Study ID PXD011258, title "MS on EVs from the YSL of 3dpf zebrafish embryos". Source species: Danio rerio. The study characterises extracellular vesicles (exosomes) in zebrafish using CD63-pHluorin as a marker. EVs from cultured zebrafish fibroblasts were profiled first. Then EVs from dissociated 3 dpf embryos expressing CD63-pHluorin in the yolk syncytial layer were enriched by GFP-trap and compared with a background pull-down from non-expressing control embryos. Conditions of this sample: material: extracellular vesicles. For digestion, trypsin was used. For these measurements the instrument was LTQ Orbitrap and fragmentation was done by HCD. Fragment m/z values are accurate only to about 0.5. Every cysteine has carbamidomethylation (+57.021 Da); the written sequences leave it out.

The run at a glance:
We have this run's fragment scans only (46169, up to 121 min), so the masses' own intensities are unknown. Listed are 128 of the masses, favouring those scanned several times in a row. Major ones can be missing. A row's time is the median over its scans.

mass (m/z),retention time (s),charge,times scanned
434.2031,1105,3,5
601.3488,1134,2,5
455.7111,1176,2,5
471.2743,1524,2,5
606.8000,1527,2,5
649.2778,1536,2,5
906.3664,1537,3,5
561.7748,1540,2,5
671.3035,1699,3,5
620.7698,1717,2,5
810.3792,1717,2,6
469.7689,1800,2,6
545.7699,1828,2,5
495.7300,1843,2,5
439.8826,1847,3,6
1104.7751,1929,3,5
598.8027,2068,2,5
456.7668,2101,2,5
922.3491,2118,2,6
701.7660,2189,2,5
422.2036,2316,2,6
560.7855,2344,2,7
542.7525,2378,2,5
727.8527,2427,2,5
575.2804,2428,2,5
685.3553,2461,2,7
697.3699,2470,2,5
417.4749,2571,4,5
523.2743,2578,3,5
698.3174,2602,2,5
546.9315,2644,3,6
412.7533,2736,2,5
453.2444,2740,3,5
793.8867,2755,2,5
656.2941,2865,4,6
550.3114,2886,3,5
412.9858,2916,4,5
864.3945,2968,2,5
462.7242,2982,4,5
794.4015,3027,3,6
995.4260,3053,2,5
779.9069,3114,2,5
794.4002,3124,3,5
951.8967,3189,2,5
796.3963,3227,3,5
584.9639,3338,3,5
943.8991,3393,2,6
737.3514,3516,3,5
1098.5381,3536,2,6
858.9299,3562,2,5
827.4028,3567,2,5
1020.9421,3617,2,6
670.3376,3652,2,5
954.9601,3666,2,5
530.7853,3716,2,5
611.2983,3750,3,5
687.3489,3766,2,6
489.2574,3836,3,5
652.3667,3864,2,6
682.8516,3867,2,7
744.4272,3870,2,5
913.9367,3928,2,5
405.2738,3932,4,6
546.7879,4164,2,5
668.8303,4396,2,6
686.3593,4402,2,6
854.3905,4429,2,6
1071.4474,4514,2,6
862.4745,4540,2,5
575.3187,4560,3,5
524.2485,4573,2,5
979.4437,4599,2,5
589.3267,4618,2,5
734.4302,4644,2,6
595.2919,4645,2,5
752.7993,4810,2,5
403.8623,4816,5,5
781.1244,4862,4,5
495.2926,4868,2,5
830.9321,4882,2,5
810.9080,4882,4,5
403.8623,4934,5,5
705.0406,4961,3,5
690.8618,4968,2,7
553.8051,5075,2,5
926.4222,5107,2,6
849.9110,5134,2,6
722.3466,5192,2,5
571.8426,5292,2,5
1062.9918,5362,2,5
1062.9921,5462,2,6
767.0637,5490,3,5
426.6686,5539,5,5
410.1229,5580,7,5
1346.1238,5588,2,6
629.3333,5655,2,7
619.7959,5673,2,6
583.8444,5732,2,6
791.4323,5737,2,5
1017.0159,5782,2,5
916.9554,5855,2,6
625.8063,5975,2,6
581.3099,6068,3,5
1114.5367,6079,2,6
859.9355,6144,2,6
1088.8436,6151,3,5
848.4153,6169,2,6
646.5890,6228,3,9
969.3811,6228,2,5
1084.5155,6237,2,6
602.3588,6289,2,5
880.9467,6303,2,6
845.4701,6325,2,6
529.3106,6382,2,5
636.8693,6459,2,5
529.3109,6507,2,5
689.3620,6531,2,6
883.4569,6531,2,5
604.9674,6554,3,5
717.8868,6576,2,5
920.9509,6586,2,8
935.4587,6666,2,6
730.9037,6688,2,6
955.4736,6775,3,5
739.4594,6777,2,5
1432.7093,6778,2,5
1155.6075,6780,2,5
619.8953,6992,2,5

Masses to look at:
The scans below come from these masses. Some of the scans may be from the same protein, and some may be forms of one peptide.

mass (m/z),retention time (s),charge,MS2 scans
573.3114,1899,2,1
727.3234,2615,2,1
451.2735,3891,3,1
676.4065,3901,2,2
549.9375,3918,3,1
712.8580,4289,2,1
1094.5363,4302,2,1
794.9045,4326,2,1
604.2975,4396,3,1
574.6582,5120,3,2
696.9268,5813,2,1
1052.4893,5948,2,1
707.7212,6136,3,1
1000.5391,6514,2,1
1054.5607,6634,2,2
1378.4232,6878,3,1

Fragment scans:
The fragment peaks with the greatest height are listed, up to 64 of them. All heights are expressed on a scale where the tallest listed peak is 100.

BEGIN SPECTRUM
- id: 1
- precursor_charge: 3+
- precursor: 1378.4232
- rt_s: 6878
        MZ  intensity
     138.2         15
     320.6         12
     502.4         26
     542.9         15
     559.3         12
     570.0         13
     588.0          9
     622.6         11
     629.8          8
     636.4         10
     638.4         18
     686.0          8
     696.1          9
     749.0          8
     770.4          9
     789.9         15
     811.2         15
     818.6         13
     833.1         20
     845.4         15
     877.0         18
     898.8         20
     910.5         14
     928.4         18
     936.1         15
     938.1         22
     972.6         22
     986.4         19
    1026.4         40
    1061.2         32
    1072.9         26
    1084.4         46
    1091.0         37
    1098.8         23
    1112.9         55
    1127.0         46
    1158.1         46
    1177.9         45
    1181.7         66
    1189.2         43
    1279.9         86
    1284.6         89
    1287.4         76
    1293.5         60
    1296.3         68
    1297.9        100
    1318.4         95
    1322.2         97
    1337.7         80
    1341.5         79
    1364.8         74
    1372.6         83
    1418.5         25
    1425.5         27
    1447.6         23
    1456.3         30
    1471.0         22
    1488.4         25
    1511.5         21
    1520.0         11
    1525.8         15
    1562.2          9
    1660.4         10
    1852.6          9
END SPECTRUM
Fragment annotation: no ion series assigned
Peptide: unidentified

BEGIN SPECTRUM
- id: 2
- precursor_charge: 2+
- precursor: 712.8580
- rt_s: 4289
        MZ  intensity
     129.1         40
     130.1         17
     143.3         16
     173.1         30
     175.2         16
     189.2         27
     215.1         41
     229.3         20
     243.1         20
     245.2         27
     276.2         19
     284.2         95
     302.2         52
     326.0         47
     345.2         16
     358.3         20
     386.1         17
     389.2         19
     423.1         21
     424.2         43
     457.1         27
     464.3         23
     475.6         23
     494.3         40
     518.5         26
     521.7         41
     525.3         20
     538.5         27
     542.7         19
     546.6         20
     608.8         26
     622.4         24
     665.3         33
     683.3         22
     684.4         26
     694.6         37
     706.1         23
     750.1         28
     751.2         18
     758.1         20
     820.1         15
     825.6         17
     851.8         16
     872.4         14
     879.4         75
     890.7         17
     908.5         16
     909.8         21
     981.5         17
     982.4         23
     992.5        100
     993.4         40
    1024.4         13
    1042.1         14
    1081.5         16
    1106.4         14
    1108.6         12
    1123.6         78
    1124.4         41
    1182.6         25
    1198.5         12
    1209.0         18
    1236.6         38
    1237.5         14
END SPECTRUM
Fragment annotation:
992.5  y8
284.2  b3-H2O
1123.6  y9
879.4  y7
302.2  b3
1124.4  y9 isotope
993.4  y8 isotope
129.1  y1-H2O
494.3  y4
1236.6  y10
189.2  b2
622.4  y5
423.1  y3
276.2  y2
1237.5  y10 isotope
Peptide: STLMLEQQAFEK
P(correct): 99%
Protein: Transformation/transcription domain-associated protein (trrap, A0A0R4ITC5)

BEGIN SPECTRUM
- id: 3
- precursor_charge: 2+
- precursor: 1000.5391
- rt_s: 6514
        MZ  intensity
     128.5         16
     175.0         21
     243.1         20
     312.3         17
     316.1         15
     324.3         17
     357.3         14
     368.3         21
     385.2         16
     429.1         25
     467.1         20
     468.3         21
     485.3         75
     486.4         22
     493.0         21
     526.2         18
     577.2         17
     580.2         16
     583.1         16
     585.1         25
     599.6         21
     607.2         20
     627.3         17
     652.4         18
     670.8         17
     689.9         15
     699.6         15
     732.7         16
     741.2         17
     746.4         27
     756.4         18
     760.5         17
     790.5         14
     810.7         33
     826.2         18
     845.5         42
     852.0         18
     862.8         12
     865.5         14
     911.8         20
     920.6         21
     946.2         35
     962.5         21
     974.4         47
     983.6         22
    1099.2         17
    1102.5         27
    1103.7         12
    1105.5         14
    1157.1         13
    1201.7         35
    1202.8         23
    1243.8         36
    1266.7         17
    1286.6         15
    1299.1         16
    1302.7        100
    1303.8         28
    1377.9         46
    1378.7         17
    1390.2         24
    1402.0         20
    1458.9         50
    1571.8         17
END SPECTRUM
Fragment annotation:
1302.7  y11
485.3  y4
1458.9  y13
974.4  y8
845.5  y7
1201.7  y10
1303.8  y11 isotope
746.4  y6
1102.5  y9
429.1  b4
1202.8  y10 isotope
486.4  y4 isotope
468.3  y4-NH3
243.1  b2
1571.8  y14
1103.7  y9 isotope
Peptide: LEADLGVTVQEVNFPQLK
P(correct): 99%
Protein: Fatty-acid amide hydrolase 2-B (faah2b, Q05AM4)

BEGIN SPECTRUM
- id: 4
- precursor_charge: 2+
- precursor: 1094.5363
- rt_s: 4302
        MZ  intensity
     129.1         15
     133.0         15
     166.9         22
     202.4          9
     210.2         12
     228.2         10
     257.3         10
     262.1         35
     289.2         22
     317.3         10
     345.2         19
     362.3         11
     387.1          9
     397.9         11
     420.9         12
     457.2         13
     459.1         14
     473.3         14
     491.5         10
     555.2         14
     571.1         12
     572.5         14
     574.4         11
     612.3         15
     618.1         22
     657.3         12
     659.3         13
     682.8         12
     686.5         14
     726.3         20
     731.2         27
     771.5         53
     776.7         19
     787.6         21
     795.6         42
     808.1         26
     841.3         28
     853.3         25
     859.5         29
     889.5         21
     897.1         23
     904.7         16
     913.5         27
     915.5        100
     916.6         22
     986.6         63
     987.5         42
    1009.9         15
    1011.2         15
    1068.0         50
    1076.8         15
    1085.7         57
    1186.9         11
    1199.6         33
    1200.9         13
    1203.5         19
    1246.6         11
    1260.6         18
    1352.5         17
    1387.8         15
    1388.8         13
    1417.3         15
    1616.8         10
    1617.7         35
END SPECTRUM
Fragment annotation:
915.5  y9
986.6  y10
771.5  y7
987.5  y10 isotope
262.1  y2
1199.6  y12
916.6  y9 isotope
345.2  b3
1387.8  y14
555.2  b5-NH3
572.5  b5
686.5  b6
473.3  b4
1388.8  y14 isotope
657.3  y6-NH3
317.3  a3
1616.8  y16
Peptide: IACQVNDSTNVAGSPGELLSR
P(correct): 99%
Protein: Transformation/transcription domain-associated protein (trrap, A0A0R4ITC5)

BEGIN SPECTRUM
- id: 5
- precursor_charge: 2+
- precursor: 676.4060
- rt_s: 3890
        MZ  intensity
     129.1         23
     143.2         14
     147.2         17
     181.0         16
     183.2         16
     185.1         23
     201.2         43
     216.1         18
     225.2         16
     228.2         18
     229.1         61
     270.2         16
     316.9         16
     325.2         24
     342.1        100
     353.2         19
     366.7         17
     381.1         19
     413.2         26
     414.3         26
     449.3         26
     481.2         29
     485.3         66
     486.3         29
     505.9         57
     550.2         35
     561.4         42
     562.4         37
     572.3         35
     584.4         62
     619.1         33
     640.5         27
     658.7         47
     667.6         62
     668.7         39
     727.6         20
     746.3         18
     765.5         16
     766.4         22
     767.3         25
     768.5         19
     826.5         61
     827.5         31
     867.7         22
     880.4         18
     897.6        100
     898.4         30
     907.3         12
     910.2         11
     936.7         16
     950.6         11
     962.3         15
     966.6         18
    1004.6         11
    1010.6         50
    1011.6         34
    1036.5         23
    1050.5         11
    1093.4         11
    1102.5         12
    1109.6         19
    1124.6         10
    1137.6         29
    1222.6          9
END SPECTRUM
Fragment annotation:
897.6  y9
342.1  b3
485.3  y5
584.4  y6
667.6  precursor-H2O 2+
229.1  b2
826.5  y8
505.9  y10 2+
1010.6  y10
201.2  a2
1011.6  y10 isotope
619.1  y12 2+
827.5  y8 isotope
898.4  y9 isotope
486.3  y5 isotope
449.3  y9 2+
228.2  y2-H2O
Peptide: DLLLANKVPAAAR
P(correct): 99%
Protein: Large ribosomal subunit protein uL10 (rplp0, Q9PV90)

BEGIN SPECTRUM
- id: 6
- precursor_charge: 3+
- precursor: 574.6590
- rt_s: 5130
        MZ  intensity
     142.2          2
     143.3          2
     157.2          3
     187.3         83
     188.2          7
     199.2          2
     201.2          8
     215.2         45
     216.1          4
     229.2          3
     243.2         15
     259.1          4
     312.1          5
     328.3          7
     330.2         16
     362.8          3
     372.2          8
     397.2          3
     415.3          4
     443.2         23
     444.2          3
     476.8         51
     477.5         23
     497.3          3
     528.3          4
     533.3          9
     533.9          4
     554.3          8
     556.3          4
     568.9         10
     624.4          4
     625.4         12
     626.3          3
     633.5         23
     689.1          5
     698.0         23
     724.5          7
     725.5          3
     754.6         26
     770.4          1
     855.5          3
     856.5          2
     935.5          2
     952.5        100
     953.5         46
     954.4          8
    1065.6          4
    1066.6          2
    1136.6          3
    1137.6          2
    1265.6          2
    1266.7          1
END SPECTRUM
Fragment annotation:
952.5  y8
476.8  y8 2+
953.5  y8 isotope
698.0  b13-H2O 2+
443.2  a4
328.3  y5 2+
397.2  b3-NH3
1136.6  y10
1137.6  y10 isotope
770.4  b7
Peptide: REKGDLALALMITYK
P(correct): 40%
Close rivals: SQRAGLQFPVGRIHR (confidence 15%)
The fragments do not clearly separate these candidates.
Protein: Zinc finger SWIM domain-containing protein 8 isoform X1 (zswim8, A0A8M2B3M7), if the peptide is right

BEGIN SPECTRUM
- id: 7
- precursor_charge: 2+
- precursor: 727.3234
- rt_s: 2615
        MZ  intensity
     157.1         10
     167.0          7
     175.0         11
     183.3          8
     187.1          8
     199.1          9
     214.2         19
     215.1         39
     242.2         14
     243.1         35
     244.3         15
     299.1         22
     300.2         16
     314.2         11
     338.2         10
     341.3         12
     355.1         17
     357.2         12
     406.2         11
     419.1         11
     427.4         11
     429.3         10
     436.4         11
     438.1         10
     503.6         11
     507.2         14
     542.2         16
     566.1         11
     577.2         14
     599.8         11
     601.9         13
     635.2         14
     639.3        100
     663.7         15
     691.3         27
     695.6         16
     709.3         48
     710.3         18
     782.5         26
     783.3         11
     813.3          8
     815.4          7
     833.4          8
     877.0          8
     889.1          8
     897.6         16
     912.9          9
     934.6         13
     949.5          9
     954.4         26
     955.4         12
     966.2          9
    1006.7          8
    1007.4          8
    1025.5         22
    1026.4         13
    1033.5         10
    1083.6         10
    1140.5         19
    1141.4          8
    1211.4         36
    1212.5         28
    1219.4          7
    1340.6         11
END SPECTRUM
Fragment annotation:
215.1  a2
1211.4  y11
243.1  b2
1212.5  y11 isotope
782.5  y6
954.4  y8
1025.5  y9
1140.5  y10
635.2  y5
507.2  y4
1026.4  y9 isotope
955.4  y8 isotope
1340.6  y12
783.3  y6 isotope
175.0  y1
314.2  b3
157.1  y1-H2O
429.3  b4
1007.4  y9-H2O
1141.4  y10 isotope
Peptide: IEADAGDFQATCR
P(correct): 99%
Protein: Delta-sarcoglycan isoform X1 (sgcd, A0AB32TB75)

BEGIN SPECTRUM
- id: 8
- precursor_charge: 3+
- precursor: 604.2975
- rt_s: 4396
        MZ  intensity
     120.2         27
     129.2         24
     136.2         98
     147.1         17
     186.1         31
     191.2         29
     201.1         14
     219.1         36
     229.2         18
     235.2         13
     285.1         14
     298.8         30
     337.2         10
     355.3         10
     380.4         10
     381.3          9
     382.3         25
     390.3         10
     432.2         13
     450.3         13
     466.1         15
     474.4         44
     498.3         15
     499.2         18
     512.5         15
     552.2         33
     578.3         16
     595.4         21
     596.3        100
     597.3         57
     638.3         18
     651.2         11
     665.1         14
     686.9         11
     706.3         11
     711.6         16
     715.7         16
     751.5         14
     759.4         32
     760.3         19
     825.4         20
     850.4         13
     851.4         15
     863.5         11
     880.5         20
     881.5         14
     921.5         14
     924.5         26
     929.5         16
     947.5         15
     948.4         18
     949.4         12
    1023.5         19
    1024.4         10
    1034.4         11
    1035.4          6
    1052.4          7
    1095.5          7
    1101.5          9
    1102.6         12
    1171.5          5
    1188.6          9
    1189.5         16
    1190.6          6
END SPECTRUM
Fragment annotation:
596.3  y6
136.2  immonium Y
219.1  b2
759.4  y7
298.8  y6 2+
191.2  a2
382.3  b3
760.3  y7 isotope
499.2  y5
147.1  y1
929.5  y9
578.3  y6-H2O
201.1  b2-H2O
651.2  y13 2+
380.4  y7 2+
337.2  y3-H2O
355.3  y3
1188.6  y12
1101.5  y11
1052.4  b11
1171.5  y12-NH3
Peptide: FAYAGLSGDGLYPGSAHK
P(correct): 99%
Protein: Transmembrane protein 43 isoform X1 (tmem43, A0AC58IE43)

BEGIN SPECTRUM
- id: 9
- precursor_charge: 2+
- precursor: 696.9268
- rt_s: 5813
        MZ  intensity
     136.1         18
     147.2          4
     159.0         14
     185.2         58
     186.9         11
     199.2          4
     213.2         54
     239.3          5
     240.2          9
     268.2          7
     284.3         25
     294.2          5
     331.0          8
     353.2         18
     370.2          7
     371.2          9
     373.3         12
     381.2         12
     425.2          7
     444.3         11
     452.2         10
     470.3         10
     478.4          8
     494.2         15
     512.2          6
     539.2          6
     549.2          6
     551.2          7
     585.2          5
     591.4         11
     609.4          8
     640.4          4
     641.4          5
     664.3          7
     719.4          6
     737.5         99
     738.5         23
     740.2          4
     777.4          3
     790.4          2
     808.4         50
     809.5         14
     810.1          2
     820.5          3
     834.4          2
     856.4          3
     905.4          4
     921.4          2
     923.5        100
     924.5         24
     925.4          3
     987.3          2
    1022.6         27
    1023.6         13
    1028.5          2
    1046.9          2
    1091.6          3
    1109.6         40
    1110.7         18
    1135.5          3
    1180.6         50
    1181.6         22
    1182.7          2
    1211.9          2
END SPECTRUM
Fragment annotation:
923.5  y9
737.5  y7
185.2  a2
213.2  b2
1180.6  y12
808.4  y8
1109.6  y11
1022.6  y10
284.3  b3
924.5  y9 isotope
738.5  y7 isotope
1181.6  y12 isotope
353.2  b4-H2O
1110.7  y11 isotope
809.5  y8 isotope
1023.6  y10 isotope
373.3  y3
444.3  y4
452.2  b5-H2O
470.3  b5
371.2  b4
719.4  y7-H2O
585.2  b6
147.2  y1
905.4  y9-H2O
640.4  y6
1091.6  y11-H2O
790.4  y8-H2O
Peptide: VLASVDAPPVALLK
P(correct): 99%
Protein: Fatty-acid amide hydrolase 2-B (faah2b, Q05AM4)

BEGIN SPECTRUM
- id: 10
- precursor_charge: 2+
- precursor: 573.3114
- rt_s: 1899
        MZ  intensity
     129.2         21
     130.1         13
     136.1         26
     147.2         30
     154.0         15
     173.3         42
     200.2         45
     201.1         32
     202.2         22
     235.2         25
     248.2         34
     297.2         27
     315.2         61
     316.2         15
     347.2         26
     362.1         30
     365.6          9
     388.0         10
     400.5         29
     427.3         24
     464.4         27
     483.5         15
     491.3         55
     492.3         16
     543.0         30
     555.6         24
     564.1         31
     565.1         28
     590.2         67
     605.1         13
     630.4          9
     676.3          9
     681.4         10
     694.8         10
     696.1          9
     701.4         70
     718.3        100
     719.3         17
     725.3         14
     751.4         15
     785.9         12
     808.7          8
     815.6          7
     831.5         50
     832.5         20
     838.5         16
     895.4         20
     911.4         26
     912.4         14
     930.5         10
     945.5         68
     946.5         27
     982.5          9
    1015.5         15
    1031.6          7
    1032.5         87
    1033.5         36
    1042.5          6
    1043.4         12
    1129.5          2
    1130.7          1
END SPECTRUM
Fragment annotation:
718.3  y7
1032.5  y10
701.4  y7-NH3
945.5  y9
590.2  y6
315.2  b3
491.3  y5
831.5  y8
173.3  a2
1033.5  y10 isotope
564.1  precursor-H2O 2+
362.1  y4
147.2  y1
464.4  y9-H2O 2+
946.5  y9 isotope
297.2  b3-H2O
832.5  y8 isotope
719.3  y7 isotope
492.3  y5 isotope
1015.5  y10-NH3
982.5  b10-NH3
Peptide: ISNIQVESAGK
P(correct): 99%
Protein: Microsomal triglyceride transfer protein large subunit (mttp, A0A0R4IVV0)

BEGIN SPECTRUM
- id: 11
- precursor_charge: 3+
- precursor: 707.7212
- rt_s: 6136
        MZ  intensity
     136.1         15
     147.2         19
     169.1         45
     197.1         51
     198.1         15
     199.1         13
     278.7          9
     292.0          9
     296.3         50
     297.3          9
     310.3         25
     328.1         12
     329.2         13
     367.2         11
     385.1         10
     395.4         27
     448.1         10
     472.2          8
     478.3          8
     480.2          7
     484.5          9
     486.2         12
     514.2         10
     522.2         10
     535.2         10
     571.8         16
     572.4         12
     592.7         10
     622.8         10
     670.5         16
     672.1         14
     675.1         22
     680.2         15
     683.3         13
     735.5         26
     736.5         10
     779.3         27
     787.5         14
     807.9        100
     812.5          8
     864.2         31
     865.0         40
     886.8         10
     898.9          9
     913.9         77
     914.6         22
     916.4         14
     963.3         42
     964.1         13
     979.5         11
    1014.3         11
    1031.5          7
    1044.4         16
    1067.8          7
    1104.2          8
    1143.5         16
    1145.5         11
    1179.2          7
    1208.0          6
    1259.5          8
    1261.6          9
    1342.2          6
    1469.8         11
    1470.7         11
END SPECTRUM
Fragment annotation:
807.9  y14 2+
913.9  y16 2+
197.1  b2
296.3  b3
169.1  a2
963.3  y17 2+
864.2  y15 2+
779.3  y13 2+
395.4  b4
735.5  y12 2+
310.3  y2
675.1  y18 3+
147.2  y1
571.8  y9 2+
136.1  immonium Y
1469.8  y12
1470.7  y12 isotope
979.5  b10
Peptide: VPVVLGSPDDVKEYISIYK
P(correct): 98%
Protein: Fructose-1,6-bisphosphatase 1 (fbp1b, Q7T337)

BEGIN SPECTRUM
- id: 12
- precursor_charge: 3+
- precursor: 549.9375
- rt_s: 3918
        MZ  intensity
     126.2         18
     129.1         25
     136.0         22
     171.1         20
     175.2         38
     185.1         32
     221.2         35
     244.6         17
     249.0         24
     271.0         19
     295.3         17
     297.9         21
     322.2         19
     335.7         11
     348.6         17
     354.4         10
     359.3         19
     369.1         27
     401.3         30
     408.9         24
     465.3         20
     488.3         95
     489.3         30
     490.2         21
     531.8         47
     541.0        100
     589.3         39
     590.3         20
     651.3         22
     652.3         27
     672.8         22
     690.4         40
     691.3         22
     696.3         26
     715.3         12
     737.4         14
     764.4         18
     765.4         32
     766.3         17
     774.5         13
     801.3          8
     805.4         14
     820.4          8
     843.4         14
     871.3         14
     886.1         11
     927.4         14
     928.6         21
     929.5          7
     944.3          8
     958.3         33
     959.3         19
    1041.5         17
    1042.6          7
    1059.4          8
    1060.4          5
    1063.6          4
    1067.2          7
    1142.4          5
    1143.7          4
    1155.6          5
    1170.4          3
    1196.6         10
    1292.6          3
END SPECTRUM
Fragment annotation:
589.3  y5
175.2  y1
408.9  y7 2+
672.8  b12 2+
590.3  y5 isotope
295.3  y5 2+ or b5 2+
1041.5  b9-H2O or y9-H2O
737.4  b13 2+
Peptide: SWTDVENNIVSVER
P(correct): 90%
Protein: Multidrug resistance-associated protein 1-like isoform X1 (LOC137487238, A0AC58J307)

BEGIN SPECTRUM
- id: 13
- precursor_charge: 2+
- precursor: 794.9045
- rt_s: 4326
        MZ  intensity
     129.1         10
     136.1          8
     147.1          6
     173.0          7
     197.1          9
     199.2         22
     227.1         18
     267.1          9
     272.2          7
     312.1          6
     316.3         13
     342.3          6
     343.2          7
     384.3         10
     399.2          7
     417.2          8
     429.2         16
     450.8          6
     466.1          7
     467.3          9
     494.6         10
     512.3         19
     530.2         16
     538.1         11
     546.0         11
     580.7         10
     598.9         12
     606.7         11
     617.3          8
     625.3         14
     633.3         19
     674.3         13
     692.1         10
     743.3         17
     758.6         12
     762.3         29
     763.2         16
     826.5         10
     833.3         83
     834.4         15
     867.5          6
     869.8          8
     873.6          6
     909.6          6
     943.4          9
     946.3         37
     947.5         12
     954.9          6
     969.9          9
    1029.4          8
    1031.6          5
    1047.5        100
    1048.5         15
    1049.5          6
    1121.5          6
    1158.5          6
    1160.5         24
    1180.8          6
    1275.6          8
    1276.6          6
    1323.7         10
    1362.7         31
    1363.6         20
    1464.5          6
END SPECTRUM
Fragment annotation:
1047.5  y9
833.3  y7
946.3  y8
1362.7  y12
762.3  y6
1160.5  y10
199.2  a2
1363.6  y12 isotope
633.3  y5
227.1  b2
429.2  b4
763.2  y6 isotope
834.4  y7 isotope
1048.5  y9 isotope
625.3  b6-H2O
947.5  y8 isotope
417.2  y7 2+
1029.4  y9-H2O
1275.6  y11
272.2  y2
1276.6  y11 isotope
Peptide: LLSDITIAESNCPR
P(correct): 99%
Protein: Uncharacterized protein col6a3 isoform X1 (col6a3, A0AC58GGD6)

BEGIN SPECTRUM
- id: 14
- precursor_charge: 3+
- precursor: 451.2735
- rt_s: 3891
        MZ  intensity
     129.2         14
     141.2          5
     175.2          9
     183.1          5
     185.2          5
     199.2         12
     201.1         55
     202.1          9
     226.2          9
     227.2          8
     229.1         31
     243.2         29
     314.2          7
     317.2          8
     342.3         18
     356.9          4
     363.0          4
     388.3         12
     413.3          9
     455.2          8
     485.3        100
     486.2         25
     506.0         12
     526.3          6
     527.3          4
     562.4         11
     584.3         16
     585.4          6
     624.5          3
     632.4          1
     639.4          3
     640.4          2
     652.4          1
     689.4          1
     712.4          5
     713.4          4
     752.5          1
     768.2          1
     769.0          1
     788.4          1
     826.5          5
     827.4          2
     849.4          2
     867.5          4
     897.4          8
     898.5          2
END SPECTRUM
The same neutral mass as scan 5, at another charge and at about the same time. The peaks in common include that scan's b2, b3, y5, y6, y8, y9 and y10 2+.
Fragment annotation:
485.3  y5
201.1  a2
229.1  b2
243.2  y5 2+
486.2  y5 isotope
342.3  b3
584.3  y6
388.3  y4
506.0  y10 2+
562.4  y11 2+
175.2  y1
317.2  y3
897.4  y9
455.2  b4
314.2  a3
585.4  y6 isotope
526.3  b5
826.5  y8
712.4  y7
356.9  y7 2+
867.5  b8
827.4  y8 isotope
898.5  y9 isotope
640.4  b6
Peptide: DLLLANKVPAAAR
P(correct): 99%
Protein: Large ribosomal subunit protein uL10 (rplp0, Q9PV90)

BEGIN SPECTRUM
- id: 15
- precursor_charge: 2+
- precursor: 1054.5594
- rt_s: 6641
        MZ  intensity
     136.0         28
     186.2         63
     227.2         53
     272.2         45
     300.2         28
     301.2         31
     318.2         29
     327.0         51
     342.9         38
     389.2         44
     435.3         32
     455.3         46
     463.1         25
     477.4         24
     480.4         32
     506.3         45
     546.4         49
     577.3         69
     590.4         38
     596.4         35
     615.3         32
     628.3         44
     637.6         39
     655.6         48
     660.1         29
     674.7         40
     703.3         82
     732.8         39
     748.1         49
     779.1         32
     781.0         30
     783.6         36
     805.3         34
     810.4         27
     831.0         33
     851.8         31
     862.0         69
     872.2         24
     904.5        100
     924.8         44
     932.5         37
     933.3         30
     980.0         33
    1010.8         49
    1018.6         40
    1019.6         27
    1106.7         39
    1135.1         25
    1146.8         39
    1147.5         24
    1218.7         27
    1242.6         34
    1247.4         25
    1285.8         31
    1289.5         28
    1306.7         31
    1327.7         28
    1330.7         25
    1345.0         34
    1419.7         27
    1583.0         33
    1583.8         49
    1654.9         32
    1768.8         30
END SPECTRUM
Fragment annotation:
703.3  y6
227.2  b2
455.3  b4
1018.6  y9
590.4  y5
1583.0  y14
1306.7  b12
1768.8  y16
136.0  immonium Y
1289.5  b12-NH3
1019.6  y9 isotope
1419.7  y13
1218.7  y11
477.4  y4
Peptide: LIIDAYNSLSSEVILENSK
P(correct): 99%
Protein: Integrin beta (itgb1b, Q3YAA0)

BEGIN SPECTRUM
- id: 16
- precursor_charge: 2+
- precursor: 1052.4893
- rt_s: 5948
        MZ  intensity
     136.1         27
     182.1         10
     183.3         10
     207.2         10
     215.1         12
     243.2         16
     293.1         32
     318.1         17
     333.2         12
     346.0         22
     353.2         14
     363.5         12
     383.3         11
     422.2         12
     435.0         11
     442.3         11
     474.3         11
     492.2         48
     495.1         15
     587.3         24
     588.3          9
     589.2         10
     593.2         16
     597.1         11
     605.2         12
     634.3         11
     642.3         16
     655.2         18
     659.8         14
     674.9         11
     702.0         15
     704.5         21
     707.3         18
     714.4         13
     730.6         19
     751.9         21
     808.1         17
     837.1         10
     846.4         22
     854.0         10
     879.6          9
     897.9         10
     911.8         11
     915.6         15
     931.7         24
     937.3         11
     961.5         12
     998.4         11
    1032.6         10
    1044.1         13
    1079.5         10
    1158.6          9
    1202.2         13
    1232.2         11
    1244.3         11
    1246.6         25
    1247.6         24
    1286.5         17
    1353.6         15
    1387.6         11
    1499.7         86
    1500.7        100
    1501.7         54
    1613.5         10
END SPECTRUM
Fragment annotation:
1500.7  y13 isotope
1499.7  y13
492.2  b4
136.1  immonium Y
1246.6  y10
587.3  b5-H2O
1247.6  y10 isotope
707.3  y6
702.0  y12 2+
422.2  y3
605.2  b5
474.3  b4-H2O
998.4  y8
182.1  b2-H2O
Peptide: QAYELPGVTFYQGDLCDK
P(correct): 90%
Protein: Sterol-4-alpha-carboxylate 3-dehydrogenase, decarboxylating isoform X1 (nsdhl, A0AC58H6B7)

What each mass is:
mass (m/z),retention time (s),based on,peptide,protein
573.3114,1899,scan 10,ISNIQVESAGK,mttp
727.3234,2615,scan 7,IEADAGDFQATCR,sgcd
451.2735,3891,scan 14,DLLLANKVPAAAR,rplp0
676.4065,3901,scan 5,DLLLANKVPAAAR,rplp0
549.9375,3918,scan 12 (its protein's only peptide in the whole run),SWTDVENNIVSVER,Multidrug resistance-associated protein 1-like isoform X1 (A0AC58J307) (rests on one peptide)
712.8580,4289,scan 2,STLMLEQQAFEK,trrap
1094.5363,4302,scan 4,IACQVNDSTNVAGSPGELLSR,trrap
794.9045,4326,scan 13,LLSDITIAESNCPR,col6a3
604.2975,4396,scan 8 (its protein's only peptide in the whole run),FAYAGLSGDGLYPGSAHK,tmem43 (rests on one peptide)
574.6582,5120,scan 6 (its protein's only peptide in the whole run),REKGDLALALMITYK (only a guess),"zswim8, if the peptide is right (rests on one peptide)"
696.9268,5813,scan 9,VLASVDAPPVALLK,faah2b
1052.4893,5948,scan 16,QAYELPGVTFYQGDLCDK,nsdhl
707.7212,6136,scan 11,VPVVLGSPDDVKEYISIYK,fbp1b
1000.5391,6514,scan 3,LEADLGVTVQEVNFPQLK,faah2b
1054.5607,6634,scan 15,LIIDAYNSLSSEVILENSK,itgb1b
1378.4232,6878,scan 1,unknown,-

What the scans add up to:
- Scans 2 and 4: 2 peptides of Transformation/transcription domain-associated protein (trrap, A0A0R4ITC5). These scans cover residues 2082-2102 and 2685-2696 of its 3841 residues.
- Scans 3 and 9: 2 peptides of Fatty-acid amide hydrolase 2-B (faah2b, Q05AM4). These scans cover residues 148-161 and 334-351 of its 526 residues.